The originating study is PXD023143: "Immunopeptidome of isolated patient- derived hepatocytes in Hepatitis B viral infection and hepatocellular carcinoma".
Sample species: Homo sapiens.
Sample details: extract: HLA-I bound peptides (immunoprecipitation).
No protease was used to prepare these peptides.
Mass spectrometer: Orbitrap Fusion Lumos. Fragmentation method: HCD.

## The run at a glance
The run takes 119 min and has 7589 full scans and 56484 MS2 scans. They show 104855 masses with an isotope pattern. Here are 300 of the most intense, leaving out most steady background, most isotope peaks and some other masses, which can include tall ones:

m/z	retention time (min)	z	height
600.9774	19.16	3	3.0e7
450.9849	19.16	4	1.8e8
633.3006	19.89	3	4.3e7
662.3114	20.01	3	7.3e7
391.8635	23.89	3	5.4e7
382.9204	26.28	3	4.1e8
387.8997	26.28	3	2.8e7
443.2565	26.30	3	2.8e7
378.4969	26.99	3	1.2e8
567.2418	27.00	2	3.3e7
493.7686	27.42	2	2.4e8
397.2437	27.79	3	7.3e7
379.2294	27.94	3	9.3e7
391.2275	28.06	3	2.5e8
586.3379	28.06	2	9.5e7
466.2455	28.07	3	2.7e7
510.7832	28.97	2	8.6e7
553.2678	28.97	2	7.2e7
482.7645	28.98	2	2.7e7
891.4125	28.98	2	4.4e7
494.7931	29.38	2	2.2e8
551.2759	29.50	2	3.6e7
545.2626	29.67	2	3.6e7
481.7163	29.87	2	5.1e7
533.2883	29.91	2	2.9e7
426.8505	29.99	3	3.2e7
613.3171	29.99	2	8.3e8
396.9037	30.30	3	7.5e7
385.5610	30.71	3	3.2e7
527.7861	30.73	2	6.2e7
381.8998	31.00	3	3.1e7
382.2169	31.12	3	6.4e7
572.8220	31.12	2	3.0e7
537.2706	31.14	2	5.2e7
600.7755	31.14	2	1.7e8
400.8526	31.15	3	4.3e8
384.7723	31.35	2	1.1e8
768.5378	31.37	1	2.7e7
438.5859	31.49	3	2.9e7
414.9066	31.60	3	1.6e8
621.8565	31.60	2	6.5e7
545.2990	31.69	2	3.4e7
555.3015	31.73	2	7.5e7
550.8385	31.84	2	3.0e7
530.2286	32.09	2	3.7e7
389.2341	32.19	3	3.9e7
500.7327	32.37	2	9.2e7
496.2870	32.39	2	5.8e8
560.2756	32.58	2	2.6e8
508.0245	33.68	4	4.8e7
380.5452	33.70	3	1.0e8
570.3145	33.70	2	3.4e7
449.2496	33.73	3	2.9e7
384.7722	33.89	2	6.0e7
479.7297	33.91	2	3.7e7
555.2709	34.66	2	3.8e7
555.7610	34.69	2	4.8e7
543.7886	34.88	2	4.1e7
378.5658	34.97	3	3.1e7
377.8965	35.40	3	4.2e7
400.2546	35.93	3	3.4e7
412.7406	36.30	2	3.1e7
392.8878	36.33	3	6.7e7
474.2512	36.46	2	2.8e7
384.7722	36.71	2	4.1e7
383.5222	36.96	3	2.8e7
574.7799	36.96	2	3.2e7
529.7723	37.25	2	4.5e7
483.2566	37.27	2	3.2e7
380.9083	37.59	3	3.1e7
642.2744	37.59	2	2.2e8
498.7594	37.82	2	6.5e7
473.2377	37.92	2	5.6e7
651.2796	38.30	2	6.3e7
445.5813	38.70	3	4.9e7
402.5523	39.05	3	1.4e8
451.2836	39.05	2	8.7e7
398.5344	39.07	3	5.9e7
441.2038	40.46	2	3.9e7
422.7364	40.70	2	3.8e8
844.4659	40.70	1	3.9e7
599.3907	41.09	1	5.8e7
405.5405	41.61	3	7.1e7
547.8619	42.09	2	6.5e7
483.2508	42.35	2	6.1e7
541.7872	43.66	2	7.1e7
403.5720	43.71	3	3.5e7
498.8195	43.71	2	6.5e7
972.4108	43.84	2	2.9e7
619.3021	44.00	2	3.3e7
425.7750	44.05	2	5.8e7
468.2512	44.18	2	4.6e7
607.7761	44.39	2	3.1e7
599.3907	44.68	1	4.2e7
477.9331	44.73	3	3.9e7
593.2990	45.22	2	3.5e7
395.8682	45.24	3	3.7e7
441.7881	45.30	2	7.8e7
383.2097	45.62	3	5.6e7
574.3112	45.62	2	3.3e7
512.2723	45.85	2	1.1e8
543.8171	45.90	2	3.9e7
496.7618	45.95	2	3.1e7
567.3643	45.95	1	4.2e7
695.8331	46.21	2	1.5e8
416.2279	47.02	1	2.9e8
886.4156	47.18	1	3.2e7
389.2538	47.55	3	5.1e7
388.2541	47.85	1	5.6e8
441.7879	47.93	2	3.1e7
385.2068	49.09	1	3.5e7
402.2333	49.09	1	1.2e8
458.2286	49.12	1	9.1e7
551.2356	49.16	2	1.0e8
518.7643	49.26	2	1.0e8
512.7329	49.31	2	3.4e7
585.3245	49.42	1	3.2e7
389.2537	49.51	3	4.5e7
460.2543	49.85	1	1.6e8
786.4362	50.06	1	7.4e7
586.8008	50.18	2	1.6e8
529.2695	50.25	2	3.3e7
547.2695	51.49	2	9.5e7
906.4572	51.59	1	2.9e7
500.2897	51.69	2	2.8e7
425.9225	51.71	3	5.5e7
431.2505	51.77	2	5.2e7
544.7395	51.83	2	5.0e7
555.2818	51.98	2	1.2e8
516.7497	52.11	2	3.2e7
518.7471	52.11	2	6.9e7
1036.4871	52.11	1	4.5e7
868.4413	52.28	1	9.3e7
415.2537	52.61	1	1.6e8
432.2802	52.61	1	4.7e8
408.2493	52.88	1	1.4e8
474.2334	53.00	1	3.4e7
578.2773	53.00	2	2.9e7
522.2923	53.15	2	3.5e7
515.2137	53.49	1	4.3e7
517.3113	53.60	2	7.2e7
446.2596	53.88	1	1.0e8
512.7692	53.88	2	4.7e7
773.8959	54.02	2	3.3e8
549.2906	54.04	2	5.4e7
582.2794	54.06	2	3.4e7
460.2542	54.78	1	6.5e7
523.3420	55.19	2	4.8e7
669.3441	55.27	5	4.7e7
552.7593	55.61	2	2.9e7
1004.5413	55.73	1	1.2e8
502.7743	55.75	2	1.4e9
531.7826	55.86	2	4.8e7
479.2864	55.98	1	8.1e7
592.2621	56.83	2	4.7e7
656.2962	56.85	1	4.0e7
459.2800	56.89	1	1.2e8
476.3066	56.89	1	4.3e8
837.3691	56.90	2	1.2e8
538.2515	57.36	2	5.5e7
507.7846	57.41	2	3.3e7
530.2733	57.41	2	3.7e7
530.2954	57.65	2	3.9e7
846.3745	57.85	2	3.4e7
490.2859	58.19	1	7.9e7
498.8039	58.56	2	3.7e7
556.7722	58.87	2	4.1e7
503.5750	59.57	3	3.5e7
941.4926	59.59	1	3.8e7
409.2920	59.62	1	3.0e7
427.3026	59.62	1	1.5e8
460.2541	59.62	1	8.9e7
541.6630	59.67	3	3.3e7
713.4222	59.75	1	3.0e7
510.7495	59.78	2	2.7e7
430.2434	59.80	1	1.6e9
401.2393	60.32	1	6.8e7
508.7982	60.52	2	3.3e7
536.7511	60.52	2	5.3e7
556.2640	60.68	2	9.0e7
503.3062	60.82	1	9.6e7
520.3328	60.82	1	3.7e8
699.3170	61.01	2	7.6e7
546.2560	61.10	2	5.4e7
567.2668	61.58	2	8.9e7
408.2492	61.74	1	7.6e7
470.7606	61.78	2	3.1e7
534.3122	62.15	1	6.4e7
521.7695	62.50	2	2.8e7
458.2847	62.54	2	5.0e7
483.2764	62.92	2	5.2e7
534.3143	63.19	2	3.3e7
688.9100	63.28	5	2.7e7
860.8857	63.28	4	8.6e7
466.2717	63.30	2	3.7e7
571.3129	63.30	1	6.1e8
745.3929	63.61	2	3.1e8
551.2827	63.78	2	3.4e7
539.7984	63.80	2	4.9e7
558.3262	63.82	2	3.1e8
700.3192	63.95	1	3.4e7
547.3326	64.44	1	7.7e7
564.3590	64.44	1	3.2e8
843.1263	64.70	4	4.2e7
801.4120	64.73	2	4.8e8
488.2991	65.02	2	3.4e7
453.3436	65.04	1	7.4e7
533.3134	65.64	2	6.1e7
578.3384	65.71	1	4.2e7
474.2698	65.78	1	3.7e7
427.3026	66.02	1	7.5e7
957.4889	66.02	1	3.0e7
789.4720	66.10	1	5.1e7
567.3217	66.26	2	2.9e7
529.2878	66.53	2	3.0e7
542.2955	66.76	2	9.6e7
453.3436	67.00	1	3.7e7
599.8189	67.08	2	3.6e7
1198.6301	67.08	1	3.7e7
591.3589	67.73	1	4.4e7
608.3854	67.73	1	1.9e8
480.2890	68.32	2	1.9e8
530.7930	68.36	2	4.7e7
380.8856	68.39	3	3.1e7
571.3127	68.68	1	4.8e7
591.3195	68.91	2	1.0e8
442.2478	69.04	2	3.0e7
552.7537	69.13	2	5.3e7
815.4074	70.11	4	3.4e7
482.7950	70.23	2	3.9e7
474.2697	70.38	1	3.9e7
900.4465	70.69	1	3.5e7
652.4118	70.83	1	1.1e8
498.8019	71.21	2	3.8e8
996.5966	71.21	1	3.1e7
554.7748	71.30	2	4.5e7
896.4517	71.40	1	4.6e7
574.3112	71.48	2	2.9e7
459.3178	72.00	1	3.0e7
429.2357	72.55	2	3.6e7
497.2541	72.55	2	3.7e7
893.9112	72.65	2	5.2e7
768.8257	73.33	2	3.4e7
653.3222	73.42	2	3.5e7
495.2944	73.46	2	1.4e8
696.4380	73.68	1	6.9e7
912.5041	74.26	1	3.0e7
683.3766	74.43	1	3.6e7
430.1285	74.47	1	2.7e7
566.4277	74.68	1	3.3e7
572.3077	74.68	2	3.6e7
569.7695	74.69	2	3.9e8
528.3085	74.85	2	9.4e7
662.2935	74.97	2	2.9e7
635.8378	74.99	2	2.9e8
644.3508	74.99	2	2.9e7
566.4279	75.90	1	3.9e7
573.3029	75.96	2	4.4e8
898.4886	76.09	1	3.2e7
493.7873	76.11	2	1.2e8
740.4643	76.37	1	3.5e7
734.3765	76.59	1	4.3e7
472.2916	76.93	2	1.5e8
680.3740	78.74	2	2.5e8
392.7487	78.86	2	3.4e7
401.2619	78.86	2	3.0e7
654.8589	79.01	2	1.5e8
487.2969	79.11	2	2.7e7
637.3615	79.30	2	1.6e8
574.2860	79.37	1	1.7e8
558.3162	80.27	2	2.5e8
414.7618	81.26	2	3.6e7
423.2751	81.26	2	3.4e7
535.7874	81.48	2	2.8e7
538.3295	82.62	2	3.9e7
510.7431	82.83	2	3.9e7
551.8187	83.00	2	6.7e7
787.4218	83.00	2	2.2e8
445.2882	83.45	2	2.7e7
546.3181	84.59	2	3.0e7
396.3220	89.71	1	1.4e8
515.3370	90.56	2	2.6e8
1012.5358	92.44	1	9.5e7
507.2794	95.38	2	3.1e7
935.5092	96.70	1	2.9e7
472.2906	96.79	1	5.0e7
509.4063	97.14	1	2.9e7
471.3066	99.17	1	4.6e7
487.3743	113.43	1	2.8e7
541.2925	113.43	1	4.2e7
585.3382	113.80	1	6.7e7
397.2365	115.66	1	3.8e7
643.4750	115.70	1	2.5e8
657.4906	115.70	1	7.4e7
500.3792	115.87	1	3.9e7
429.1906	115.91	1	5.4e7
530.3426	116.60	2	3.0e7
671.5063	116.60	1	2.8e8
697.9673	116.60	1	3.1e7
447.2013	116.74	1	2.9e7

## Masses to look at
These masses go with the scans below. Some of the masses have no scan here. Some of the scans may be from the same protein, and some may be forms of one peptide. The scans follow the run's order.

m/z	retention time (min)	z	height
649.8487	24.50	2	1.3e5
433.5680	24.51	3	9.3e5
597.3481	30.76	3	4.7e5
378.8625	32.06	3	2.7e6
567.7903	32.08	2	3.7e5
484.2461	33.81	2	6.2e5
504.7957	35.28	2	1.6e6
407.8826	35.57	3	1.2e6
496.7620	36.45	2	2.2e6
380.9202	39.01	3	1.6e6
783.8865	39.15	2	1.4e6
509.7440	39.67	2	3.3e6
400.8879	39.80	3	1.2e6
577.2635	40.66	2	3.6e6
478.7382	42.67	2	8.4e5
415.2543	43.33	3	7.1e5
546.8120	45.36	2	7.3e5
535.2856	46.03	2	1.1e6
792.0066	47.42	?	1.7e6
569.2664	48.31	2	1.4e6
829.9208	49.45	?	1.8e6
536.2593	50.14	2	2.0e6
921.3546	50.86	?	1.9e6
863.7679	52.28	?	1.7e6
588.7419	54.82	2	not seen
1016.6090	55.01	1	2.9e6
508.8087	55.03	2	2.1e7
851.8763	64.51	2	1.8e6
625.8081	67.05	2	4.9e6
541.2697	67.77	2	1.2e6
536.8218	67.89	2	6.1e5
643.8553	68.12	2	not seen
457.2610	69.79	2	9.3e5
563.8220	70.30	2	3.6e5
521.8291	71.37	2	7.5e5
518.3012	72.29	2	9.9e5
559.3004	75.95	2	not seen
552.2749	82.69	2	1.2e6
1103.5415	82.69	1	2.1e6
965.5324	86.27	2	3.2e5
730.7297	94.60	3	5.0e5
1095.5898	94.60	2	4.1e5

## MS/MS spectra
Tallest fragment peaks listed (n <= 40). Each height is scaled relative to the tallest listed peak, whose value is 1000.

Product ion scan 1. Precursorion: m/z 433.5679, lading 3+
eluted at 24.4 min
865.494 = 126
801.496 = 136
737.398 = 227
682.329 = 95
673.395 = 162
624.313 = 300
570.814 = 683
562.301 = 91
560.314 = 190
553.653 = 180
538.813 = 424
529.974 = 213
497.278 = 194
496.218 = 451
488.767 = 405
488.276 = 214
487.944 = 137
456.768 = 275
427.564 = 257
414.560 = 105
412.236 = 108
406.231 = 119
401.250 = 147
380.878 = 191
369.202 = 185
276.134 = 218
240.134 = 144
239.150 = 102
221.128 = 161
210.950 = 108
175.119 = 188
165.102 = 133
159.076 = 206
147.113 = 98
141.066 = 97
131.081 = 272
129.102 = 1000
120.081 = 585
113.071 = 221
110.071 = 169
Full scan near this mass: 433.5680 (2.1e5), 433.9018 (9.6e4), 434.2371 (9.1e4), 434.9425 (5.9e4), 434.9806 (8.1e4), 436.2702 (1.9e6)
Sequences that fit:
* GTFQKLKSM[Oxidation]SR (confident)
Peak labels:
mz,ion
175.119,y1 +R
496.218,y4 +SM[Oxidation]S
624.313,y5 +K
737.398,y6 +L
369.202,y6²⁺
865.494,y7 +K
497.278,y8²⁺ +Q
570.814,y9²⁺ +F
380.878,y9³⁺
414.560,y10³⁺ +T
159.076,b2 +GT
562.301,b5 +FQK
560.314,y5-CH4SO
673.395,y6-CH4SO
801.496,y7-CH4SO
488.276,y8-H2O²⁺
488.767,y8-NH3²⁺
538.813,y9-CH4SO²⁺
141.066,b2-H2O
131.081,a2
412.236,p-CH4SO³⁺
427.564,p-H2O³⁺
276.134,internal FQ
120.081,imm F

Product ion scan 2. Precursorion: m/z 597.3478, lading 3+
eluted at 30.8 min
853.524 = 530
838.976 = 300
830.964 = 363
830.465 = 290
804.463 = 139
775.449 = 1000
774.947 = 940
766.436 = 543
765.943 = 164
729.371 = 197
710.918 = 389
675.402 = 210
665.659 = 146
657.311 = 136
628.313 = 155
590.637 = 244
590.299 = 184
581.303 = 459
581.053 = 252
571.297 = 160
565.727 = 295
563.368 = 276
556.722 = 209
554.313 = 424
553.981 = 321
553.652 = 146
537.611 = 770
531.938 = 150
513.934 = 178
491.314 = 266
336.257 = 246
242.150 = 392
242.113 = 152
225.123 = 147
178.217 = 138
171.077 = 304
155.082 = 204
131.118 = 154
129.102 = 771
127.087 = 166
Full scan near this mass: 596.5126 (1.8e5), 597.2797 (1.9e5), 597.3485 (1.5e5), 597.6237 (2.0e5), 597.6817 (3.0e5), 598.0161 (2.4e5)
Sequences that fit:
* IQQATTVKNKDIRKF (probable)
Peak labels:
mz,ion
563.368,y4
675.402,y11²⁺
710.918,y12²⁺ +A
774.947,y13²⁺ +Q
838.976,y14²⁺ +Q
242.150,b2 +IQ
765.943,y13-H2O²⁺
766.436,y13-NH3²⁺
830.465,y14-NH3²⁺
225.123,b2-NH3
804.463,b14-NH3²⁺
775.449,y13²⁺ isotope
830.964,y14-NH3²⁺ isotope

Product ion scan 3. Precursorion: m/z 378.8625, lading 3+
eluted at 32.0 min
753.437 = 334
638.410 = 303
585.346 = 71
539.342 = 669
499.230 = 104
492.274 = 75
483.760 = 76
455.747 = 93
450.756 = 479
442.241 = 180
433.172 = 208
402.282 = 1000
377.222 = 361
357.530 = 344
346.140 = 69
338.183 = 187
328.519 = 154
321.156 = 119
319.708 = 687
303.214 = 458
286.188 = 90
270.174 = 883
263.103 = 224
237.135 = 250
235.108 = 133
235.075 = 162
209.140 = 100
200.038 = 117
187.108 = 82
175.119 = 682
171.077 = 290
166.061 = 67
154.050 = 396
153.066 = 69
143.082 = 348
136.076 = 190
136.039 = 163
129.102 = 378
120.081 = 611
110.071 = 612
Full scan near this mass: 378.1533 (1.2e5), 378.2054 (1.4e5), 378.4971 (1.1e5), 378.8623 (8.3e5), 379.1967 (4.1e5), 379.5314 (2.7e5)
Sequences that fit:
* SM[Oxidation]FDVHVKR (confident)
Peak labels:
mz,ion
175.119,y1 +R
303.214,y2 +K
402.282,y3 +V
539.342,y4 +H
270.174,y4²⁺
638.410,y5 +V
319.708,y5²⁺
753.437,y6 +D
377.222,y6²⁺
450.756,y7²⁺ +F
235.075,b2 +SM[Oxidation]
286.188,y2-NH3
442.241,y7-NH3²⁺
171.077,b2-CH4SO
433.172,b4-CH4SO
357.530,p-CH4SO³⁺
209.140,internal VH-CO
235.108,internal FD-CO
237.135,internal VH
263.103,internal FD
499.230,internal FDVH
110.071,imm H
120.081,imm F

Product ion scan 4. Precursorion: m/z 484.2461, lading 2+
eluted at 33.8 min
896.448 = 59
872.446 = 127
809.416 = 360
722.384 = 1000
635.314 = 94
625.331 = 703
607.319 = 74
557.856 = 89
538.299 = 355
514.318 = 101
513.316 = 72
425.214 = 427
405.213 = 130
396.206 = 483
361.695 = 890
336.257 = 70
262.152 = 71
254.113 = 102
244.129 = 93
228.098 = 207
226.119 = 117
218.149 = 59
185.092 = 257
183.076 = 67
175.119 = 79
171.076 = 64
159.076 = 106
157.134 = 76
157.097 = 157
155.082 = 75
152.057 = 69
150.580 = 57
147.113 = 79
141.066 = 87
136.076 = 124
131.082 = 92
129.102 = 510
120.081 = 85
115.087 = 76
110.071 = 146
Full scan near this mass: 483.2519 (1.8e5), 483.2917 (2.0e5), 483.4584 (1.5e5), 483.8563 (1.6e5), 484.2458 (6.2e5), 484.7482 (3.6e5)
Sequences that fit:
* ASSPSIYSR (confident)
Peak labels:
mz,ion
175.119,y1 +R
262.152,y2 +S
425.214,y3 +Y
538.299,y4 +I
625.331,y5 +S
722.384,y6 +P
361.695,y6²⁺
809.416,y7 +S
405.213,y7²⁺
896.448,y8 +S
159.076,b2 +AS
607.319,y5-H2O
396.206,y7-H2O²⁺
141.066,b2-H2O
228.098,b3-H2O
131.082,a2
157.097,internal SP-CO
185.092,internal SP
136.076,imm Y

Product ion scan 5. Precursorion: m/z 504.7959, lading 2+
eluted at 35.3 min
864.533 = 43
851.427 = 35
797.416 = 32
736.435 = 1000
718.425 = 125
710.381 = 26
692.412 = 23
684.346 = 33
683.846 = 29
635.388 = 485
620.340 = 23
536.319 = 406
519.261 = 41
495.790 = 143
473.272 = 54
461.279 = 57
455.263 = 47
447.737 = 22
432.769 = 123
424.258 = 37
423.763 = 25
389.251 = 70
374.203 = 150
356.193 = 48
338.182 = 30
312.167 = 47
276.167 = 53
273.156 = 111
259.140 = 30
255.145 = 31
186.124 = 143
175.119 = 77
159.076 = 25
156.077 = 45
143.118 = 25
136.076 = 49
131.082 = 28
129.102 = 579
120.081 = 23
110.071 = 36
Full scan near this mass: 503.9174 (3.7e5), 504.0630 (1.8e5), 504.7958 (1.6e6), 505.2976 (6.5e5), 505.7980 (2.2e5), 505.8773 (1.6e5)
Sequences that fit:
* SGKTVFITR (confident)
Peak labels:
mz,ion
175.119,y1 +R
276.167,y2 +T
389.251,y3 +I
536.319,y4 +F
635.388,y5 +V
736.435,y6 +T
864.533,y7 +K
432.769,y7²⁺
461.279,y8²⁺ +G
273.156,b3 +SGK
374.203,b4 +T
473.272,b5 +V
620.340,b6 +F
259.140,y2-NH3
718.425,y6-H2O
423.763,y7-H2O²⁺
424.258,y7-NH3²⁺
255.145,b3-H2O
356.193,b4-H2O
455.263,b5-H2O
495.790,p-H2O²⁺
186.124,internal GK
120.081,imm F

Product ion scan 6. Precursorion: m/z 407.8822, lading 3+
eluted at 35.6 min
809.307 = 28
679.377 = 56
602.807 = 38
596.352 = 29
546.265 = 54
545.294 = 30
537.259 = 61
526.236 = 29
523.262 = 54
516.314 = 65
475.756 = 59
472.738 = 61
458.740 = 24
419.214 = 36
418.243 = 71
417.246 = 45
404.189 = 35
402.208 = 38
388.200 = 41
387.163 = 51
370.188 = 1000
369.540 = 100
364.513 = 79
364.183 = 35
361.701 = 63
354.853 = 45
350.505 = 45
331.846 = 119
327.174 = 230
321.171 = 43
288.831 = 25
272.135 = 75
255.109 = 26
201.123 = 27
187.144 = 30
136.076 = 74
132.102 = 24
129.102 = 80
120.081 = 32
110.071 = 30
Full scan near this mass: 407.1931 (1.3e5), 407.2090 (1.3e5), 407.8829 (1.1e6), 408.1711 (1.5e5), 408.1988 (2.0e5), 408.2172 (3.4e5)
Sequences that fit:
* DRDRYVREL (confident)
Peak labels:
mz,ion
132.102,y1 +L
417.246,y3 +RE
516.314,y4 +V
679.377,y5 +Y
418.243,y6²⁺ +R
475.756,y7²⁺ +D
369.540,y8³⁺ +R
272.135,b2 +DR
387.163,b3 +D
545.294,y8-NH3²⁺
255.109,b2-NH3
526.236,b4-NH3
472.738,b7-NH3²⁺
537.259,b8-NH3²⁺
402.208,p-NH3³⁺
136.076,imm Y

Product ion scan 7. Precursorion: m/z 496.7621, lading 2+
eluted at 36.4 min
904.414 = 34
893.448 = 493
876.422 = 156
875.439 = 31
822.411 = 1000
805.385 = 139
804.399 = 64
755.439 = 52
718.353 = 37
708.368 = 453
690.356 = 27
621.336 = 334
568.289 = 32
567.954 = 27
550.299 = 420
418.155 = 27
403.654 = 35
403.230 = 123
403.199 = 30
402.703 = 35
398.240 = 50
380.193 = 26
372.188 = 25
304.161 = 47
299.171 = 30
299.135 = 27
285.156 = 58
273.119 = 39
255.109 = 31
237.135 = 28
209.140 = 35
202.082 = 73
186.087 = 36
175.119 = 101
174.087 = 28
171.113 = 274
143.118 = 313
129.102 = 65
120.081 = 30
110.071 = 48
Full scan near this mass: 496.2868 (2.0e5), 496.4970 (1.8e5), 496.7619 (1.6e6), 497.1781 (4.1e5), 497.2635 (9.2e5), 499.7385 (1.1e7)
Sequences that fit:
* VANSAFVER (confident)
Peak labels:
mz,ion
175.119,y1 +R
304.161,y2 +E
403.230,y3 +V
550.299,y4 +F
621.336,y5 +A
708.368,y6 +S
822.411,y7 +N
893.448,y8 +A
171.113,b2 +VA
285.156,b3 +N
372.188,b4 +S
690.356,y6-H2O
804.399,y7-H2O
805.385,y7-NH3
402.703,y7-H2O²⁺
403.199,y7-NH3²⁺
875.439,y8-H2O
876.422,y8-NH3
143.118,a2
174.087,internal NS-CO
186.087,internal AN
202.082,internal NS
255.109,internal ANS-H2O
273.119,internal ANS
120.081,imm F

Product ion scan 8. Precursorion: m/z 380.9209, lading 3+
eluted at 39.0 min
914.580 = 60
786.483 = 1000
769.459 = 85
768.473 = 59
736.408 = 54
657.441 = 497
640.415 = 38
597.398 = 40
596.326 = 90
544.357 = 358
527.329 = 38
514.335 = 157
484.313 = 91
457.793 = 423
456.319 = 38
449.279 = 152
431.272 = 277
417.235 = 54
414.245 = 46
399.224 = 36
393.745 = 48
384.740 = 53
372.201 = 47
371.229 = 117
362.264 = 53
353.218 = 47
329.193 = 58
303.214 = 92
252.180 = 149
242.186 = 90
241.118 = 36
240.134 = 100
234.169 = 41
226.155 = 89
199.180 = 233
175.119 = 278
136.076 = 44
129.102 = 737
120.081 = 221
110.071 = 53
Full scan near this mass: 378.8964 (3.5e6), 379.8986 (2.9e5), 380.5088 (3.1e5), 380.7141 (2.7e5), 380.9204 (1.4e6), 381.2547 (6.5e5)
Sequences that fit:
* ILKEILQKR (confident)
Peak labels:
mz,ion
175.119,y1 +R
303.214,y2 +K
431.272,y3 +Q
544.357,y4 +L
657.441,y5 +I
786.483,y6 +E
393.745,y6²⁺
914.580,y7 +K
457.793,y7²⁺
514.335,y8²⁺ +L
484.313,b4
597.398,b5 +I
414.245,y3-NH3
527.329,y4-NH3
640.415,y5-NH3
768.473,y6-H2O
769.459,y6-NH3
384.740,y6-H2O²⁺
449.279,y7-NH3²⁺
199.180,a2
456.319,a4
242.186,internal LK
353.218,internal LKE-H2O
371.229,internal LKE

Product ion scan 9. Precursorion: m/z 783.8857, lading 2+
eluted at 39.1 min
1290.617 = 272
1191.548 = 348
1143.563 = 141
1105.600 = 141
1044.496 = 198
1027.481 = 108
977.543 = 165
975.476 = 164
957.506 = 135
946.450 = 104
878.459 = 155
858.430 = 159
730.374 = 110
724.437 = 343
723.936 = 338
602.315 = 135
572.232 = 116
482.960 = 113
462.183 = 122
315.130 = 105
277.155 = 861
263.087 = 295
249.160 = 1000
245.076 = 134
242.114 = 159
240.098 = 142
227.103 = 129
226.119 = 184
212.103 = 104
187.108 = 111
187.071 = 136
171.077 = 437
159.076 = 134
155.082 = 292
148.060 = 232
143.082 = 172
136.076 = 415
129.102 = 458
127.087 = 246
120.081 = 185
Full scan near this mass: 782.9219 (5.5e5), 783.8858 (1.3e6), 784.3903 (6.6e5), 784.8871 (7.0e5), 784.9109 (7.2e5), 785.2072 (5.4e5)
Sequences that fit:
* IYVSEKGTVQQADE (confident)
Peak labels:
mz,ion
148.060,y1 +E
263.087,y2 +D
462.183,y4 +QA
975.476,y9
1191.548,y11 +SE
1290.617,y12 +V
277.155,b2 +IY
878.459,b8
245.076,y2-H2O
572.232,y5-H2O
249.160,a2
159.076,internal GT
187.071,internal AD
187.108,internal VS
315.130,internal QAD
136.076,imm Y

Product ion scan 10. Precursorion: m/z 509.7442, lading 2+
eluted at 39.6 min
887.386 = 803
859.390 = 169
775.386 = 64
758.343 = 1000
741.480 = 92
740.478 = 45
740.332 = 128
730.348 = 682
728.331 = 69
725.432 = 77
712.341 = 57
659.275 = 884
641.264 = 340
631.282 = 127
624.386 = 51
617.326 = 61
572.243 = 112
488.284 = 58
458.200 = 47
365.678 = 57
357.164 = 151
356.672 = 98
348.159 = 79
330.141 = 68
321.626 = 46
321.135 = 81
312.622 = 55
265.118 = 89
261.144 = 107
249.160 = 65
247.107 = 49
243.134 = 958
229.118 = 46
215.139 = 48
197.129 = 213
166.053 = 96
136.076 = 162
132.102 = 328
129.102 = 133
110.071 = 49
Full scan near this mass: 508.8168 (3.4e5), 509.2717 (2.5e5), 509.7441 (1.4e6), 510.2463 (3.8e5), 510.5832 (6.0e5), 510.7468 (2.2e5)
Sequences that fit:
* GRDENSVEL (confident)
Peak labels:
mz,ion
132.102,y1 +L
261.144,y2 +E
458.200,b4
572.243,b5 +N
659.275,b6 +S
330.141,b6²⁺
758.343,b7 +V
887.386,b8 +E
243.134,y2-H2O
641.264,b6-H2O
321.135,b6-H2O²⁺
321.626,b6-NH3²⁺
740.332,b7-H2O
631.282,a6
730.348,a7
859.390,a8
229.118,internal VE

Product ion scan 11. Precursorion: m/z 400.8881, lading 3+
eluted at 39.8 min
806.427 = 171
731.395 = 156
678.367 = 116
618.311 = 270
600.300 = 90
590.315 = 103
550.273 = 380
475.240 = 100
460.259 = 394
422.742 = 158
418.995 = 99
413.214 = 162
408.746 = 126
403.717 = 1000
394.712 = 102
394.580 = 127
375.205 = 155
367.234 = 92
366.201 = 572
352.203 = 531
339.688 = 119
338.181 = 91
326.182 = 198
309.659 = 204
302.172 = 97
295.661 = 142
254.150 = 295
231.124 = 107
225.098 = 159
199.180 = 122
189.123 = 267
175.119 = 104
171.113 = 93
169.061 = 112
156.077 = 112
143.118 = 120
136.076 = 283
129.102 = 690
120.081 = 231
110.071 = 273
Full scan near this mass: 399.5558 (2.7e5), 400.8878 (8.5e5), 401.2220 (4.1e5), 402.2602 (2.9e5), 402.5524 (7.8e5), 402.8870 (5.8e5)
Sequences that fit:
* [Gln->pyro-Glu]-QGIIGAKHSHLG (confident)
Peak labels:
mz,ion
189.123,y2 +LG
326.182,y3 +H
413.214,y4 +S
550.273,y5 +H
678.367,y6 +K
339.688,y6²⁺
375.205,y7²⁺ +A
806.427,y8 +G
403.717,y8²⁺
460.259,y9²⁺ +I
169.061,b2 +[Gln->pyro-Glu]-QG
171.113,y2-H2O
731.395,y7-H2O
366.201,y7-H2O²⁺
394.712,y8-H2O²⁺
254.150,a3
225.098,internal HS
338.181,internal SHL
475.240,internal HSHL
110.071,imm H

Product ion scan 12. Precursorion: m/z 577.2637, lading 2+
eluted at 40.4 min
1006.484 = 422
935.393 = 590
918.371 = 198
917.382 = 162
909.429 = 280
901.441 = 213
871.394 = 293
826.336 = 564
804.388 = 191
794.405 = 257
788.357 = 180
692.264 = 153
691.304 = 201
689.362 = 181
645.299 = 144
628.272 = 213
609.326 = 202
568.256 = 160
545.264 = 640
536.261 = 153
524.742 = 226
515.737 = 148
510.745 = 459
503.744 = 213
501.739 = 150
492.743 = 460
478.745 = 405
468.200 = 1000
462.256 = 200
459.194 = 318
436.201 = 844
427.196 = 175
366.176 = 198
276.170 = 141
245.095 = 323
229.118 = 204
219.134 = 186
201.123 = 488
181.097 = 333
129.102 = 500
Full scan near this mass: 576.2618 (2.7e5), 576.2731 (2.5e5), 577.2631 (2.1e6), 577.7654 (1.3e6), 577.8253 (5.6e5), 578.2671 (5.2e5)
Sequences that fit:
* M[Oxidation]PDGQFKDIS (confident)
Peak labels:
mz,ion
219.134,y2 +IS
462.256,y4 +KD
609.326,y5 +F
794.405,y7 +GQ
909.429,y8 +D
1006.484,y9 +P
503.744,y9²⁺
245.095,b2 +M[Oxidation]P
935.393,b8
468.200,b8²⁺
524.742,b9²⁺ +I
201.123,y2-H2O
181.097,b2-CH4SO
628.272,b6-CH4SO
871.394,b8-CH4SO
917.382,b8-H2O
918.371,b8-NH3
459.194,b8-H2O²⁺
515.737,b9-H2O²⁺
545.264,p-CH4SO²⁺
568.256,p-H2O²⁺
229.118,internal DI
276.170,internal FK

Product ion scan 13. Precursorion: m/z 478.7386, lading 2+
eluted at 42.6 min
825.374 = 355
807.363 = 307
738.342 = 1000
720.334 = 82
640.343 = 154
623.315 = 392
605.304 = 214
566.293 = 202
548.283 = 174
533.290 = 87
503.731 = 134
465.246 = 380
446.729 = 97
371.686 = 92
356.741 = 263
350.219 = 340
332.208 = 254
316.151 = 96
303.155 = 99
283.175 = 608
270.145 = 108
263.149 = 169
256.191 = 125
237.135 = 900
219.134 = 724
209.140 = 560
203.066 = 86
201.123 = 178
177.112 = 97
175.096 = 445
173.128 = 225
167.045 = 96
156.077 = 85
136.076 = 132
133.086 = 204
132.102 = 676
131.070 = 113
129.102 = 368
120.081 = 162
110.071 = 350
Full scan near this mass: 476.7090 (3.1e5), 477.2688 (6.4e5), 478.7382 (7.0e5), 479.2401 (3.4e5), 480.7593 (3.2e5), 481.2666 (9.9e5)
Sequences that fit:
* HVIDTGDSL (confident)
Peak labels:
mz,ion
132.102,y1 +L
219.134,y2 +S
720.334,y7
237.135,b2 +HV
350.219,b3 +I
465.246,b4 +D
566.293,b5 +T
623.315,b6 +G
738.342,b7 +D
825.374,b8 +S
201.123,y2-H2O
316.151,y3-H2O
332.208,b3-H2O
548.283,b5-H2O
605.304,b6-H2O
303.155,b6-H2O²⁺
807.363,b8-H2O
209.140,a2
203.066,internal DS
110.071,imm H

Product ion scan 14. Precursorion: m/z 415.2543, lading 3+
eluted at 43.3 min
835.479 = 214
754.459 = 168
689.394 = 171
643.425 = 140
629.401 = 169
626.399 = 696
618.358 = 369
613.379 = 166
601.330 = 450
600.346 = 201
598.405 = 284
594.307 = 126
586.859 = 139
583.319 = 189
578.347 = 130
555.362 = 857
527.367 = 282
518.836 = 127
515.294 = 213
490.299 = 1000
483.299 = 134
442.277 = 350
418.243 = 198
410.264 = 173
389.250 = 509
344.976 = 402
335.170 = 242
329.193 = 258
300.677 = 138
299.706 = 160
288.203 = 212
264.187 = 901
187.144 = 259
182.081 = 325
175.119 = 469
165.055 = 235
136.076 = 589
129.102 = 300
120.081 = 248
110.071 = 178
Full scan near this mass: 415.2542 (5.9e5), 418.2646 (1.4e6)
Sequences that fit:
* ATRLLAQTTLR (confident)
Peak labels:
mz,ion
175.119,y1 +R
288.203,y2 +L
389.250,y3 +T
490.299,y4 +T
618.358,y5 +Q
689.394,y6 +A
586.859,y10²⁺
329.193,b3 +ATR
442.277,b4 +L
555.362,b5 +L
626.399,b6 +A
754.459,b7 +Q
600.346,y5-H2O
601.330,y5-NH3
300.677,y5-H2O²⁺
578.347,y10-NH3²⁺
527.367,a5
598.405,a6

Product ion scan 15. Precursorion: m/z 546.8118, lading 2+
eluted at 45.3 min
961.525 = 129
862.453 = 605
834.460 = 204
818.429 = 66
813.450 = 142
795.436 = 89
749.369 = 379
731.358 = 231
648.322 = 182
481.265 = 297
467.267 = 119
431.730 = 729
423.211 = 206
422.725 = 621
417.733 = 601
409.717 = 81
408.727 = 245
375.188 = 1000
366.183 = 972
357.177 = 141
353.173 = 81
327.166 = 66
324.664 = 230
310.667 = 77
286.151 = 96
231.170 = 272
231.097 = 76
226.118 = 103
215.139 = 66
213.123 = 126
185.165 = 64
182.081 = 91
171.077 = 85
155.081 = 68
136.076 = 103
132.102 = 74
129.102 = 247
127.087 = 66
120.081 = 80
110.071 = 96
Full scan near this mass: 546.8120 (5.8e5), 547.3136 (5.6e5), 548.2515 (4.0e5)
Sequences that fit:
* ERHPQTIVL (confident)
Peak labels:
mz,ion
132.102,y1 +L
231.170,y2 +V
286.151,b2 +ER
423.211,b3 +H
648.322,b5 +PQ
324.664,b5²⁺
749.369,b6 +T
375.188,b6²⁺
862.453,b7 +I
431.730,b7²⁺
961.525,b8 +V
481.265,b8²⁺
731.358,b6-H2O
366.183,b6-H2O²⁺
422.725,b7-H2O²⁺
834.460,a7
215.139,internal TI
226.118,internal PQ
327.166,internal PQT
110.071,imm H

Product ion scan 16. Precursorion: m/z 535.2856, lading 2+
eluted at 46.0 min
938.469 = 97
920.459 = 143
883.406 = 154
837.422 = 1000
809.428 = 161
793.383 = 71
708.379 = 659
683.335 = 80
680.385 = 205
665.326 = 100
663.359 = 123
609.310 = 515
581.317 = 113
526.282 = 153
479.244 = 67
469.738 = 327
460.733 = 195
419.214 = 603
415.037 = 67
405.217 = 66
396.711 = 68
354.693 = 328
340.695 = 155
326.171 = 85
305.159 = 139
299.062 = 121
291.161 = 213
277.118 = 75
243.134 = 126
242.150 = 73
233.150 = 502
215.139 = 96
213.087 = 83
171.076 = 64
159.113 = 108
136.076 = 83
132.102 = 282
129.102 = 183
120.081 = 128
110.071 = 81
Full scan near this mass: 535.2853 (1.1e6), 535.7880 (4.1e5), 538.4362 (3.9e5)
Sequences that fit:
* HRDSIVETL (confident)
Peak labels:
mz,ion
132.102,y1 +L
233.150,y2 +T
609.310,b5
305.159,b5²⁺
708.379,b6 +V
354.693,b6²⁺
837.422,b7 +E
419.214,b7²⁺
938.469,b8 +T
469.738,b8²⁺
215.139,y2-H2O
920.459,b8-H2O
460.733,b8-H2O²⁺
581.317,a5
680.385,a6
809.428,a7
526.282,p-H2O²⁺
110.071,imm H

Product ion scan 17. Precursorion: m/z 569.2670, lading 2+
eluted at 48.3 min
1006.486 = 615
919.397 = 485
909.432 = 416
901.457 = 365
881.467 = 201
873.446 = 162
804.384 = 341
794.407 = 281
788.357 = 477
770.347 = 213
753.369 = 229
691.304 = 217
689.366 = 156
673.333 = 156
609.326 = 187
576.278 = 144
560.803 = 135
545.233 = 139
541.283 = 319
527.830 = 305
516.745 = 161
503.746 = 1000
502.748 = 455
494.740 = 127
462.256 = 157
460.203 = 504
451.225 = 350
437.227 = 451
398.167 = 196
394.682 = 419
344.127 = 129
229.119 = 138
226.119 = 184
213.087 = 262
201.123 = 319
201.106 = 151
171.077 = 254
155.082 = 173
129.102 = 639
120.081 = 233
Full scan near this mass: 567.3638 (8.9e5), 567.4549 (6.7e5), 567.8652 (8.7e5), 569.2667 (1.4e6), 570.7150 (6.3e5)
Relative to scan 12, the neutral mass is about 15.99 Da lighter. Shared peaks include that scan's y4, y5, y7, y8, y9 and y9²⁺. Moved by the same mass, divided by the ion's charge: scan 12's b8 to 919.397, b8²⁺ to 460.203, b9²⁺ to 516.745.
Sequences that fit:
* MPDGQFKDIS (confident)
Peak labels:
mz,ion
462.256,y4
609.326,y5 +F
794.407,y7 +GQ
909.432,y8 +D
1006.486,y9 +P
503.746,y9²⁺
344.127,b3 +MPD
919.397,b8
460.203,b8²⁺
516.745,b9²⁺ +I
201.123,y2-H2O
494.740,y9-H2O²⁺
201.106,a2
213.087,internal PD
229.119,internal DI
398.167,internal PDGQ
545.233,internal PDGQF
673.333,internal PDGQFK
120.081,imm F

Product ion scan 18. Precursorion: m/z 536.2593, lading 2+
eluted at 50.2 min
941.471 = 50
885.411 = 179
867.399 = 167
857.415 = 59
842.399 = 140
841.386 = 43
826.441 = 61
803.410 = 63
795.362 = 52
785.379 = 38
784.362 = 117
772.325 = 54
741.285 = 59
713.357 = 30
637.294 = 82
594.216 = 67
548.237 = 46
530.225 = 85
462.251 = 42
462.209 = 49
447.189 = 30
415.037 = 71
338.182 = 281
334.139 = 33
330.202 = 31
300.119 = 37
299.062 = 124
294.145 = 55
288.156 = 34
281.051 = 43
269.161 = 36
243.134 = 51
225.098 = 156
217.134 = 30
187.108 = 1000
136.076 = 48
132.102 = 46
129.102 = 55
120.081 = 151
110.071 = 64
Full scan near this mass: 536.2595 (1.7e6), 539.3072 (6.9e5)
Sequences that fit:
* SHLPSDFTPA (probable)
Peak labels:
mz,ion
187.108,y2 +PA
288.156,y3 +T
225.098,b2 +SH
338.182,b3 +L
637.294,b6 +PSD
784.362,b7 +F
885.411,b8 +T
867.399,b8-H2O
857.415,a8
300.119,internal PSD
447.189,internal PSDF
548.237,internal PSDFT
110.071,imm H
120.081,imm F

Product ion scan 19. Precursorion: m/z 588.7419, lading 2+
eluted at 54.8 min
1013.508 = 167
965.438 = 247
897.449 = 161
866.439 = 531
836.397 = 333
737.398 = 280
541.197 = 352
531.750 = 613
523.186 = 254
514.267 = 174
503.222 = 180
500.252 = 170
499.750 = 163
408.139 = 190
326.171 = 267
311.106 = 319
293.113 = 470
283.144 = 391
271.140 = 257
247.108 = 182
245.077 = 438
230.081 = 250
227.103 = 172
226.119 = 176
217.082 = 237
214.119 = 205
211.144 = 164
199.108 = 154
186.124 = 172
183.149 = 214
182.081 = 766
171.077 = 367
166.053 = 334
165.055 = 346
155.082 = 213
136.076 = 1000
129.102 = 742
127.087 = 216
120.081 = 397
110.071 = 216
Sequences that fit:
* YM[Oxidation]TEPIDEY (probable)
Peak labels:
mz,ion
182.081,y1 +Y
311.106,b2 +YM[Oxidation]
541.197,b4 +TE
293.113,y2-H2O
408.139,y3-H2O
247.108,b2-CH4SO
523.186,b4-H2O
326.171,internal PID
136.076,imm Y

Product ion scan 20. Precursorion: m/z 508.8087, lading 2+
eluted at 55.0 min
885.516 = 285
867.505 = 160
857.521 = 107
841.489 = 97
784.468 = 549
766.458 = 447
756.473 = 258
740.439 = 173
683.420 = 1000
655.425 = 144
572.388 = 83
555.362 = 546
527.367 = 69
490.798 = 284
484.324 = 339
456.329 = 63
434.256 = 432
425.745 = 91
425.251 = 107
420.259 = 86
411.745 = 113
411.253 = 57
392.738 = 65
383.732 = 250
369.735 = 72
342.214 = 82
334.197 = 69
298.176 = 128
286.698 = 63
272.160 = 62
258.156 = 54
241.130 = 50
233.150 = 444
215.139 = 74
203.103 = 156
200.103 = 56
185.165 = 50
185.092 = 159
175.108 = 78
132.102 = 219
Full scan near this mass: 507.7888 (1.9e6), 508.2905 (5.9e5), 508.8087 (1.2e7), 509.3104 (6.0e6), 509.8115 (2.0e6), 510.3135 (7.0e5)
Sequences that fit:
* TRLLAQTTL (confident)
Peak labels:
mz,ion
132.102,y1 +L
233.150,y2 +T
334.197,y3 +T
258.156,b2 +TR
484.324,b4 +LL
555.362,b5 +A
683.420,b6 +Q
342.214,b6²⁺
784.468,b7 +T
392.738,b7²⁺
885.516,b8 +T
215.139,y2-H2O
241.130,b2-NH3
766.458,b7-H2O
383.732,b7-H2O²⁺
867.505,b8-H2O
434.256,b8-H2O²⁺
456.329,a4
527.367,a5
655.425,a6
756.473,a7
857.521,a8
175.108,internal TT-CO
185.092,internal TT-H2O
200.103,internal AQ
203.103,internal TT

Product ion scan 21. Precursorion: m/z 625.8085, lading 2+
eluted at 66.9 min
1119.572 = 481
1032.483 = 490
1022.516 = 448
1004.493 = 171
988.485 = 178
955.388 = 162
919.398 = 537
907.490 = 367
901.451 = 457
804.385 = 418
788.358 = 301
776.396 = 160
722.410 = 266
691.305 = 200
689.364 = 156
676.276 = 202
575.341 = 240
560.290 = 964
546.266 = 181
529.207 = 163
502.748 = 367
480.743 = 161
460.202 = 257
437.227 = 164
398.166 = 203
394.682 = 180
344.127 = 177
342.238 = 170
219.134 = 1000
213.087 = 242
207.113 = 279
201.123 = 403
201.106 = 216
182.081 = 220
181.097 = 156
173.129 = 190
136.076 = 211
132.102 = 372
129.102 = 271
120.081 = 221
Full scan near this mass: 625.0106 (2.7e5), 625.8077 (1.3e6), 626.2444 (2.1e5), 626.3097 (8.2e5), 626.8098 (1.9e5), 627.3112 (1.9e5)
Compared with scan 17, the neutral mass is about 113.08 Da heavier. The peaks in common include scan 17's b3, b8 and b8²⁺. Moved by the same mass: that scan's y4 to 575.341 (y5 here), y5 to 722.410 (y6 here), y7 to 907.490 (y8 here), y8 to 1022.516 (y9 here), y9 to 1119.572 (y10 here).
Sequences that fit:
* MPDGQFKDISL (confident)
Peak labels:
mz,ion
132.102,y1 +L
219.134,y2 +S
575.341,y5 +KDI
722.410,y6 +F
907.490,y8 +GQ
1022.516,y9 +D
1119.572,y10 +P
560.290,y10²⁺
344.127,b3 +MPD
529.207,b5 +GQ
676.276,b6 +F
919.398,b8 +KD
460.202,b8²⁺
1032.483,b9 +I
201.123,y2-H2O
201.106,a2
1004.493,a9
213.087,internal PD
398.166,internal PDGQ
120.081,imm F

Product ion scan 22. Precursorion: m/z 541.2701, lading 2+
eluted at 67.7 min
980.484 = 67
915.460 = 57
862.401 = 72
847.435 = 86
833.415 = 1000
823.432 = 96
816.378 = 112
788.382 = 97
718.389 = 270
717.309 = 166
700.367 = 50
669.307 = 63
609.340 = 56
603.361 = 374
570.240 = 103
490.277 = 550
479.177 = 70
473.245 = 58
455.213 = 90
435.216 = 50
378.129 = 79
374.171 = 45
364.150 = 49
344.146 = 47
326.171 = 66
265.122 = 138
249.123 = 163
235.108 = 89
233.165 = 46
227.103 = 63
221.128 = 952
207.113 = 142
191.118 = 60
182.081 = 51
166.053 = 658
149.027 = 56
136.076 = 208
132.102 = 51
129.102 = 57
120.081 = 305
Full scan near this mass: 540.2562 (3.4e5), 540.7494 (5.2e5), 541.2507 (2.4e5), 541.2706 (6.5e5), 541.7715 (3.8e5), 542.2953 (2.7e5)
Sequences that fit:
* TFDDLPARF (confident)
Peak labels:
mz,ion
490.277,y4
603.361,y5 +L
718.389,y6 +D
833.415,y7 +D
980.484,y8 +F
249.123,b2 +TF
364.150,b3 +D
479.177,b4 +D
221.128,a2
326.171,internal DLP
344.146,internal DDL
378.129,internal FDD
120.081,imm F

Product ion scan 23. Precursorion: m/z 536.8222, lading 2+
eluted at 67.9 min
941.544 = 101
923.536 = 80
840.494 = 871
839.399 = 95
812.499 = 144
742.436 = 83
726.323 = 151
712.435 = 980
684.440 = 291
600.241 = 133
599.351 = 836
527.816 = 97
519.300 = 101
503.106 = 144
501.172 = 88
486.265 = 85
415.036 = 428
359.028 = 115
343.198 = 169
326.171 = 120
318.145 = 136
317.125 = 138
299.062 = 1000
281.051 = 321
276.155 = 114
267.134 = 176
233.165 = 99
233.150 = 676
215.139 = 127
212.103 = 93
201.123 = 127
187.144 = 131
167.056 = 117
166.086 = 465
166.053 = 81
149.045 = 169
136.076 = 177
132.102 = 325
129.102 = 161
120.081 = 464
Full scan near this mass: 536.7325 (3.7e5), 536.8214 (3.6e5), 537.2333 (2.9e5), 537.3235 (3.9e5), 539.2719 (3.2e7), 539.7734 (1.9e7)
Sequences that fit:
* TRDLLIQTI (probable)
Peak labels:
mz,ion
132.102,y1 +I
233.150,y2 +T
486.265,b4
599.351,b5 +L
712.435,b6 +I
840.494,b7 +Q
941.544,b8 +T
215.139,y2-H2O
343.198,y3-H2O
923.536,b8-H2O
684.440,a6
812.499,a7
527.816,p-H2O²⁺

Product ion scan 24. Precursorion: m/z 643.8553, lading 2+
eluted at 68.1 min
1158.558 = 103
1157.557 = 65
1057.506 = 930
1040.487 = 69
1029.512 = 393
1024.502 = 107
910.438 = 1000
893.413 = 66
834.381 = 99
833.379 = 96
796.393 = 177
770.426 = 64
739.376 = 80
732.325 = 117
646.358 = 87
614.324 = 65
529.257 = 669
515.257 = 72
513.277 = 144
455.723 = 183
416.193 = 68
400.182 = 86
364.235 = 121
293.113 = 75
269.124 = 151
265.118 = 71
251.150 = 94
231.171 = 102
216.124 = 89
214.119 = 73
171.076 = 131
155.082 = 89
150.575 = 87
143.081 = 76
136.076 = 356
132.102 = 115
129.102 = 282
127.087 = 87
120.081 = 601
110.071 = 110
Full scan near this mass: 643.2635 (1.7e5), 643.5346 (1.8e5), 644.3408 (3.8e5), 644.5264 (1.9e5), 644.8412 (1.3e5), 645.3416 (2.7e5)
Sequences that fit: none found

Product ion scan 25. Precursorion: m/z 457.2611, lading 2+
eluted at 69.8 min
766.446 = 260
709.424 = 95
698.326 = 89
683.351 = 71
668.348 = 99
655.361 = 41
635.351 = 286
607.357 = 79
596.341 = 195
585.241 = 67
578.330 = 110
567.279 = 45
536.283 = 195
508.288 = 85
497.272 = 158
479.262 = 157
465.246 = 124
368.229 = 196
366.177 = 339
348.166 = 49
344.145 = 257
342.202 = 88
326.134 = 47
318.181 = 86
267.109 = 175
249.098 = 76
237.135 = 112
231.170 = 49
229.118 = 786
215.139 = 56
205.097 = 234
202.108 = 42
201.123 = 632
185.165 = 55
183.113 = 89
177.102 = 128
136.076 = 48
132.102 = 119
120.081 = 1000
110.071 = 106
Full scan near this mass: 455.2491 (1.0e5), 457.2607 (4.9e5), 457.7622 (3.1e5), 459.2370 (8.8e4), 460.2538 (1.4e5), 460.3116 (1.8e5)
Sequences that fit:
* FGLVEHVL (confident)
Peak labels:
mz,ion
132.102,y1 +L
231.170,y2 +V
368.229,y3 +H
497.272,y4 +E
596.341,y5 +V
709.424,y6 +L
766.446,y7 +G
205.097,b2 +FG
318.181,b3 +L
683.351,b6 +VEH
479.262,y4-H2O
578.330,y5-H2O
177.102,a2
201.123,internal VE-CO
229.118,internal VE
237.135,internal HV
249.098,internal EH-H2O
267.109,internal EH
342.202,internal LVE
348.166,internal VEH-H2O
366.177,internal VEH
465.246,internal VEHV
110.071,imm H
120.081,imm F

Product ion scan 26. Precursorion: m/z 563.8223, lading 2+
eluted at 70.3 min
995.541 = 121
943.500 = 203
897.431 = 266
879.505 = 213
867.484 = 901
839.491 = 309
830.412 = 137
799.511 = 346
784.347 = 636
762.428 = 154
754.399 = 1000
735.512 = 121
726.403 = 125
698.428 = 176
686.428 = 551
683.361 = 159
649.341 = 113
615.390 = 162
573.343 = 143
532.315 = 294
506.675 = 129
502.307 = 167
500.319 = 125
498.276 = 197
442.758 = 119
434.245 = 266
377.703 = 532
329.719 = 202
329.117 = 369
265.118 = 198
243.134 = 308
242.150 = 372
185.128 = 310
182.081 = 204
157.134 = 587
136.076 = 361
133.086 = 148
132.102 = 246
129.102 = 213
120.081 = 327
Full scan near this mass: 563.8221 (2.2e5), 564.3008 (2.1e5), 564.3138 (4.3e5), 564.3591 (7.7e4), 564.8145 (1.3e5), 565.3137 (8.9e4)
Sequences that fit:
* HRFELALQL (probable)
Peak labels:
mz,ion
132.102,y1 +L
683.361,b5
754.399,b6 +A
377.703,b6²⁺
867.484,b7 +L
434.245,b7²⁺
995.541,b8 +Q
498.276,b8²⁺
242.150,y2-H2O
243.134,y2-NH3
726.403,a6
839.491,a7
120.081,imm F

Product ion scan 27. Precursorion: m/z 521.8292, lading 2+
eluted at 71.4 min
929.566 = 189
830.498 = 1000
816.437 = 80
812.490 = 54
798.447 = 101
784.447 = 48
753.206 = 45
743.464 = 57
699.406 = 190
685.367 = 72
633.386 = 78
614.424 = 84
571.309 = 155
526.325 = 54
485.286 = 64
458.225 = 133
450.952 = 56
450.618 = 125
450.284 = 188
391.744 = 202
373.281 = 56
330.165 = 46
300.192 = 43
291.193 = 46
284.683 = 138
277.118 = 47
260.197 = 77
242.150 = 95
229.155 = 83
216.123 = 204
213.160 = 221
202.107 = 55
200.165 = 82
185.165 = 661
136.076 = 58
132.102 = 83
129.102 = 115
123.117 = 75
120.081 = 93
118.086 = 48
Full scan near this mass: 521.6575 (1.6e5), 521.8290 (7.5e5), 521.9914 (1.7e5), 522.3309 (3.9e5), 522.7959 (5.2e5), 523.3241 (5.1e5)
Sequences that fit:
* IVSELQLKL (confident)
Peak labels:
mz,ion
132.102,y1 +L
260.197,y2 +K
373.281,y3 +L
614.424,y5 +LQ
743.464,y6 +E
830.498,y7 +S
929.566,y8 +V
213.160,b2 +IV
300.192,b3 +S
812.490,y7-H2O
185.165,a2
242.150,internal LQ
330.165,internal SEL
458.225,internal SELQ

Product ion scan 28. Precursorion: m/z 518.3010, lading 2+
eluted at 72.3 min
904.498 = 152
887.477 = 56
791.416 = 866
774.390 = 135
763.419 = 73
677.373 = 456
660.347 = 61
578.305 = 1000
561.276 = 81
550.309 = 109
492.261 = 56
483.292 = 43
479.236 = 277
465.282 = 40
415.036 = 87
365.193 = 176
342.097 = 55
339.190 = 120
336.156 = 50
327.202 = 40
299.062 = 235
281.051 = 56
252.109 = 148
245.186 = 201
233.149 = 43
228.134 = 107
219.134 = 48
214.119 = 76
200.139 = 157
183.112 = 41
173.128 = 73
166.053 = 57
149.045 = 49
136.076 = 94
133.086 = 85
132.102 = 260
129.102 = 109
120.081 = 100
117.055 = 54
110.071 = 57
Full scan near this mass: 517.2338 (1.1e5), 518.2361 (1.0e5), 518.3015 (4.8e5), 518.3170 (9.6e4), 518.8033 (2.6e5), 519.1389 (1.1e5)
Sequences that fit:
* NHLNVVNLL (confident)
Peak labels:
mz,ion
132.102,y1 +L
245.186,y2 +L
252.109,b2 +NH
365.193,b3 +L
479.236,b4 +N
578.305,b5 +V
677.373,b6 +V
339.190,b6²⁺
791.416,b7 +N
904.498,b8 +L
561.276,b5-NH3
660.347,b6-NH3
774.390,b7-NH3
887.477,b8-NH3
550.309,a5
763.419,a7
200.139,internal LN-CO
214.119,internal NV
228.134,internal LN
327.202,internal LNV
110.071,imm H

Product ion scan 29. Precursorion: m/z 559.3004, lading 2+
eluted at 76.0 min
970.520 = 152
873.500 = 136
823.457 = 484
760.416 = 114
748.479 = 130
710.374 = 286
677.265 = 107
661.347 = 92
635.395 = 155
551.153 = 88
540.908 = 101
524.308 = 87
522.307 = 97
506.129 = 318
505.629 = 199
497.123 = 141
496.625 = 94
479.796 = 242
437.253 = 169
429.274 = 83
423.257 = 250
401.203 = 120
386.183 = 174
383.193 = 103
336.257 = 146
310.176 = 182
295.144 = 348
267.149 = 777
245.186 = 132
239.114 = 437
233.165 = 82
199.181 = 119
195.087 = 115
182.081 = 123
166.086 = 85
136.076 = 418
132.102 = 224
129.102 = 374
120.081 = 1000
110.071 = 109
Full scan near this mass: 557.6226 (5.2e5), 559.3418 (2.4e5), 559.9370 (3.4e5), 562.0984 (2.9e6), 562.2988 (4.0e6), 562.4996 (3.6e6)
Sequences that fit:
* FFLGETLKY (confident)
Peak labels:
mz,ion
182.081,y1 +Y
310.176,y2 +K
423.257,y3 +L
524.308,y4 +T
710.374,y6 +GE
823.457,y7 +L
970.520,y8 +F
295.144,b2 +FF
267.149,a2
401.203,internal LGET
120.081,imm F
136.076,imm Y

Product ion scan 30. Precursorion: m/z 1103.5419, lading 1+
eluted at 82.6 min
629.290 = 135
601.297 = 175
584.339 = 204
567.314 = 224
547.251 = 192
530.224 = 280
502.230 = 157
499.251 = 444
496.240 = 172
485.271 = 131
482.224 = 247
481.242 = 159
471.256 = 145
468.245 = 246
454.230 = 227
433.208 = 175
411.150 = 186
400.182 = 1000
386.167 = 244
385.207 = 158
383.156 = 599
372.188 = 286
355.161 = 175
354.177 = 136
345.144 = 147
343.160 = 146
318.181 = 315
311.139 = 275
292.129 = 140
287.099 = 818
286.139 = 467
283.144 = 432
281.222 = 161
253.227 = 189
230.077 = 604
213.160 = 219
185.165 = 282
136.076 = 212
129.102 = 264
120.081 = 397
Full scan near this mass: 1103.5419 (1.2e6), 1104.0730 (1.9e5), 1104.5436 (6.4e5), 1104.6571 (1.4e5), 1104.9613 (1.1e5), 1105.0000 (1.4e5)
Sequences that fit:
* VINDGLFYY (probable)
Peak labels:
mz,ion
345.144,y2 +YY
213.160,b2 +VI
499.251,b5 +NDG
481.242,b5-H2O
482.224,b5-NH3
185.165,a2
471.256,a5
120.081,imm F
136.076,imm Y

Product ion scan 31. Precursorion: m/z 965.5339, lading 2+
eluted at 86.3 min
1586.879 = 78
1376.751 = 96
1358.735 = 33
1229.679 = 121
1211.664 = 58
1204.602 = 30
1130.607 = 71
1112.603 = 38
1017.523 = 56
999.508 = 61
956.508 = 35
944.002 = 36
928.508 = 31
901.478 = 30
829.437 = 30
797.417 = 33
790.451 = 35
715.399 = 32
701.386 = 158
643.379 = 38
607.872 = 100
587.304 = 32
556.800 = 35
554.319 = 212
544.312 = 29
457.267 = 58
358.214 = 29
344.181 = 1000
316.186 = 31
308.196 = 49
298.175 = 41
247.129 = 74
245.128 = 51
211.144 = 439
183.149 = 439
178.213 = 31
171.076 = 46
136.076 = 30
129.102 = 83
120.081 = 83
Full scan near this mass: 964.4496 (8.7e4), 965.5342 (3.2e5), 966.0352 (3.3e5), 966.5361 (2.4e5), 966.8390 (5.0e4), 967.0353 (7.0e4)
Sequences that fit:
* TTIAAEKNSTIVFPLPID (confident)
Peak labels:
mz,ion
247.129,y2 +ID
344.181,y3 +P
457.267,y4 +L
554.319,y5 +P
701.386,y6 +F
316.186,b3 +TTI
587.304,b6 +AAE
715.399,b7 +K
829.437,b8 +N
1017.523,b10 +ST
1130.607,b11 +I
1229.679,b12 +V
1376.751,b13 +F
1586.879,b15 +PL
298.175,b3-H2O
999.508,b10-H2O
1112.603,b11-H2O
556.800,b11-H2O²⁺
1211.664,b12-H2O
1358.735,b13-H2O
183.149,internal PL-CO
211.144,internal PL
245.128,internal FP
308.196,internal PLP
358.214,internal FPL
120.081,imm F

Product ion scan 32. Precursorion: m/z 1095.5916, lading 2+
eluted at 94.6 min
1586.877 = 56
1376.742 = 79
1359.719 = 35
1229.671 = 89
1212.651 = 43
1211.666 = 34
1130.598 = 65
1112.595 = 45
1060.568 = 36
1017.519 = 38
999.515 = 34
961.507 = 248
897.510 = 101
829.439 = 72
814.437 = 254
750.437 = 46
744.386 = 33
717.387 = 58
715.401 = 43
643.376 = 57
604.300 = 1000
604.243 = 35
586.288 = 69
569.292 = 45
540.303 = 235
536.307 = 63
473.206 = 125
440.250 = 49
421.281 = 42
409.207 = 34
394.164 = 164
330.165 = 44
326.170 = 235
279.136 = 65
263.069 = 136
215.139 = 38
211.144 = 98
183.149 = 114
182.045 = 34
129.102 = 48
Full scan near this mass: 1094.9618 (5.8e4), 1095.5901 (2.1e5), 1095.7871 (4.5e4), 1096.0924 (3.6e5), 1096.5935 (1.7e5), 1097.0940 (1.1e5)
Compared with scan 31, this peptide measures about 260.12 Da heavier. Shared peaks include scan 31's b7, b8, b10, b11, b12, b13 and b15. Moved by the same mass: scan 31's y3 to 604.300 (y5 here), y4 to 717.387 (y6 here), y5 to 814.437 (y7 here), y6 to 961.507 (y8 here).
Sequences that fit:
* TTIAAEKNSTIVFPLPIDM[Oxidation]L (confident)
Peak labels:
mz,ion
279.136,y2 +M[Oxidation]L
394.164,y3 +D
604.300,y5 +PI
717.387,y6 +L
814.437,y7 +P
961.507,y8 +F
1060.568,y9 +V
715.401,b7
829.439,b8 +N
1017.519,b10 +ST
1130.598,b11 +I
1229.671,b12 +V
1376.742,b13 +F
1586.877,b15 +PL
215.139,y2-CH4SO
330.165,y3-CH4SO
540.303,y5-CH4SO
586.288,y5-H2O
750.437,y7-CH4SO
897.510,y8-CH4SO
440.250,b5-H2O
569.292,b6-H2O
999.515,b10-H2O
1112.595,b11-H2O
1211.666,b12-H2O
1212.651,b12-NH3
1359.719,b13-NH3
183.149,internal PL-CO
211.144,internal PL
263.069,internal DM[Oxidation]
326.170,internal PID
421.281,internal PLPI
473.206,internal PIDM[Oxidation]
536.307,internal PLPID

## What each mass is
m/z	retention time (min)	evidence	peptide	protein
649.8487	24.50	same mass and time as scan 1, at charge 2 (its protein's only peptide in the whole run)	GTFQKLKSM[Oxidation]SR	CCDC106 (rests on one peptide)
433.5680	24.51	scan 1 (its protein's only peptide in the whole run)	GTFQKLKSM[Oxidation]SR	CCDC106 (rests on one peptide)
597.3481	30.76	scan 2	IQQATTVKNKDIRKF	RPL9
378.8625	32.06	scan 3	SM[Oxidation]FDVHVKR	PYGB
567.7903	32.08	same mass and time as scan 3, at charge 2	SM[Oxidation]FDVHVKR	PYGB
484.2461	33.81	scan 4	ASSPSIYSR	FLT4
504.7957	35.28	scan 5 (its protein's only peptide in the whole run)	SGKTVFITR	CC2D2A (rests on one peptide)
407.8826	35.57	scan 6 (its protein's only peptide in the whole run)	DRDRYVREL	FUT11 (rests on one peptide)
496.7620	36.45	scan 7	VANSAFVER	HSP90AB1 (or a close relative)
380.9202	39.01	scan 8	ILKEILQKR	DHX29
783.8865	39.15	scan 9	IYVSEKGTVQQADE	RPL9
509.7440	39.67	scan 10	GRDENSVEL	GANAB
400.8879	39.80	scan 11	[Gln->pyro-Glu]-QGIIGAKHSHLG	STOM
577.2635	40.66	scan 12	M[Oxidation]PDGQFKDIS	PRDX1
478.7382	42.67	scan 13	HVIDTGDSL	FLT4
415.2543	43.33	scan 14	ATRLLAQTTLR	STOM
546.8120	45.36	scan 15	ERHPQTIVL	TTC19
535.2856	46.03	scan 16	HRDSIVETL	DHX29
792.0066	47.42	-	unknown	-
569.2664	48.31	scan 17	MPDGQFKDIS	PRDX1
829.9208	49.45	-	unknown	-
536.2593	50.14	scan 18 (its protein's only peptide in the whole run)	SHLPSDFTPA	HBA of Bos taurus (or a close relative), a contaminant (rests on one peptide)
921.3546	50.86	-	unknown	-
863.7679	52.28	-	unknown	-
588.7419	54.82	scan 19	YM[Oxidation]TEPIDEY	HSP90AB1 (or a close relative)
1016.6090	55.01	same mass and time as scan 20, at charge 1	TRLLAQTTL	STOM
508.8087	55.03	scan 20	TRLLAQTTL	STOM
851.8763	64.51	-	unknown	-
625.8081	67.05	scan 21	MPDGQFKDISL	PRDX1
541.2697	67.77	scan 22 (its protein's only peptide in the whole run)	TFDDLPARF	RNF13 (rests on one peptide)
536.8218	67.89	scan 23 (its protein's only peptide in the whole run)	TRDLLIQTI	TRDMT1 (rests on one peptide)
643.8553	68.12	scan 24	unknown	-
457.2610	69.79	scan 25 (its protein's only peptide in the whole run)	FGLVEHVL	VKORC1 (rests on one peptide)
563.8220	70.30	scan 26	HRFELALQL	COPB2
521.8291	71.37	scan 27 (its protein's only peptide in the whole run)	IVSELQLKL	OPTN (rests on one peptide)
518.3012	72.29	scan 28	NHLNVVNLL	FLT4
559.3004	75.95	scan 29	FFLGETLKY	MAN1B1
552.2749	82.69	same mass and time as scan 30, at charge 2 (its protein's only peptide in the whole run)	VINDGLFYY	LARP1 (rests on one peptide)
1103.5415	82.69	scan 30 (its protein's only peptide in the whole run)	VINDGLFYY	LARP1 (rests on one peptide)
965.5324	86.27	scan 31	TTIAAEKNSTIVFPLPID	STOM
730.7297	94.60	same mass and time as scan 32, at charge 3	TTIAAEKNSTIVFPLPIDM[Oxidation]L	STOM
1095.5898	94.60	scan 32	TTIAAEKNSTIVFPLPIDM[Oxidation]L	STOM

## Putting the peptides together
- Scans 2 and 9: 2 peptides of Large ribosomal subunit protein uL6 (RPL9, P32969). These scans cover residues 161-175 and 179-192 of its 192 residues.
- Scans 4, 13 and 28: 3 peptides of Vascular endothelial growth factor receptor 3 (FLT4, P35916). These scans cover residues 39-47, 429-437 and 905-913 of its 1363 residues.
- Scans 7 and 19: 2 peptides of Heat shock protein HSP 90-beta (HSP90AB1, P08238). These scans cover residues 494-502 and 512-520 of its 724 residues. Each could also come from a close relative.
- Scans 8 and 16: 2 peptides of ATP-dependent RNA helicase DHX29 (DHX29, Q7Z478). These scans cover residues 577-585 and 717-725 of its 1369 residues.
- Scans 11, 14, 20, 31 and 32: 5 peptides of Stomatin (STOM, P27105). These scans cover residues 142-152 and 257-288 of its 288 residues.
- Scans 12, 17 and 21: 2 peptides of Peroxiredoxin-1 (PRDX1, Q06830). These scans cover residues 21-31 of its 199 residues.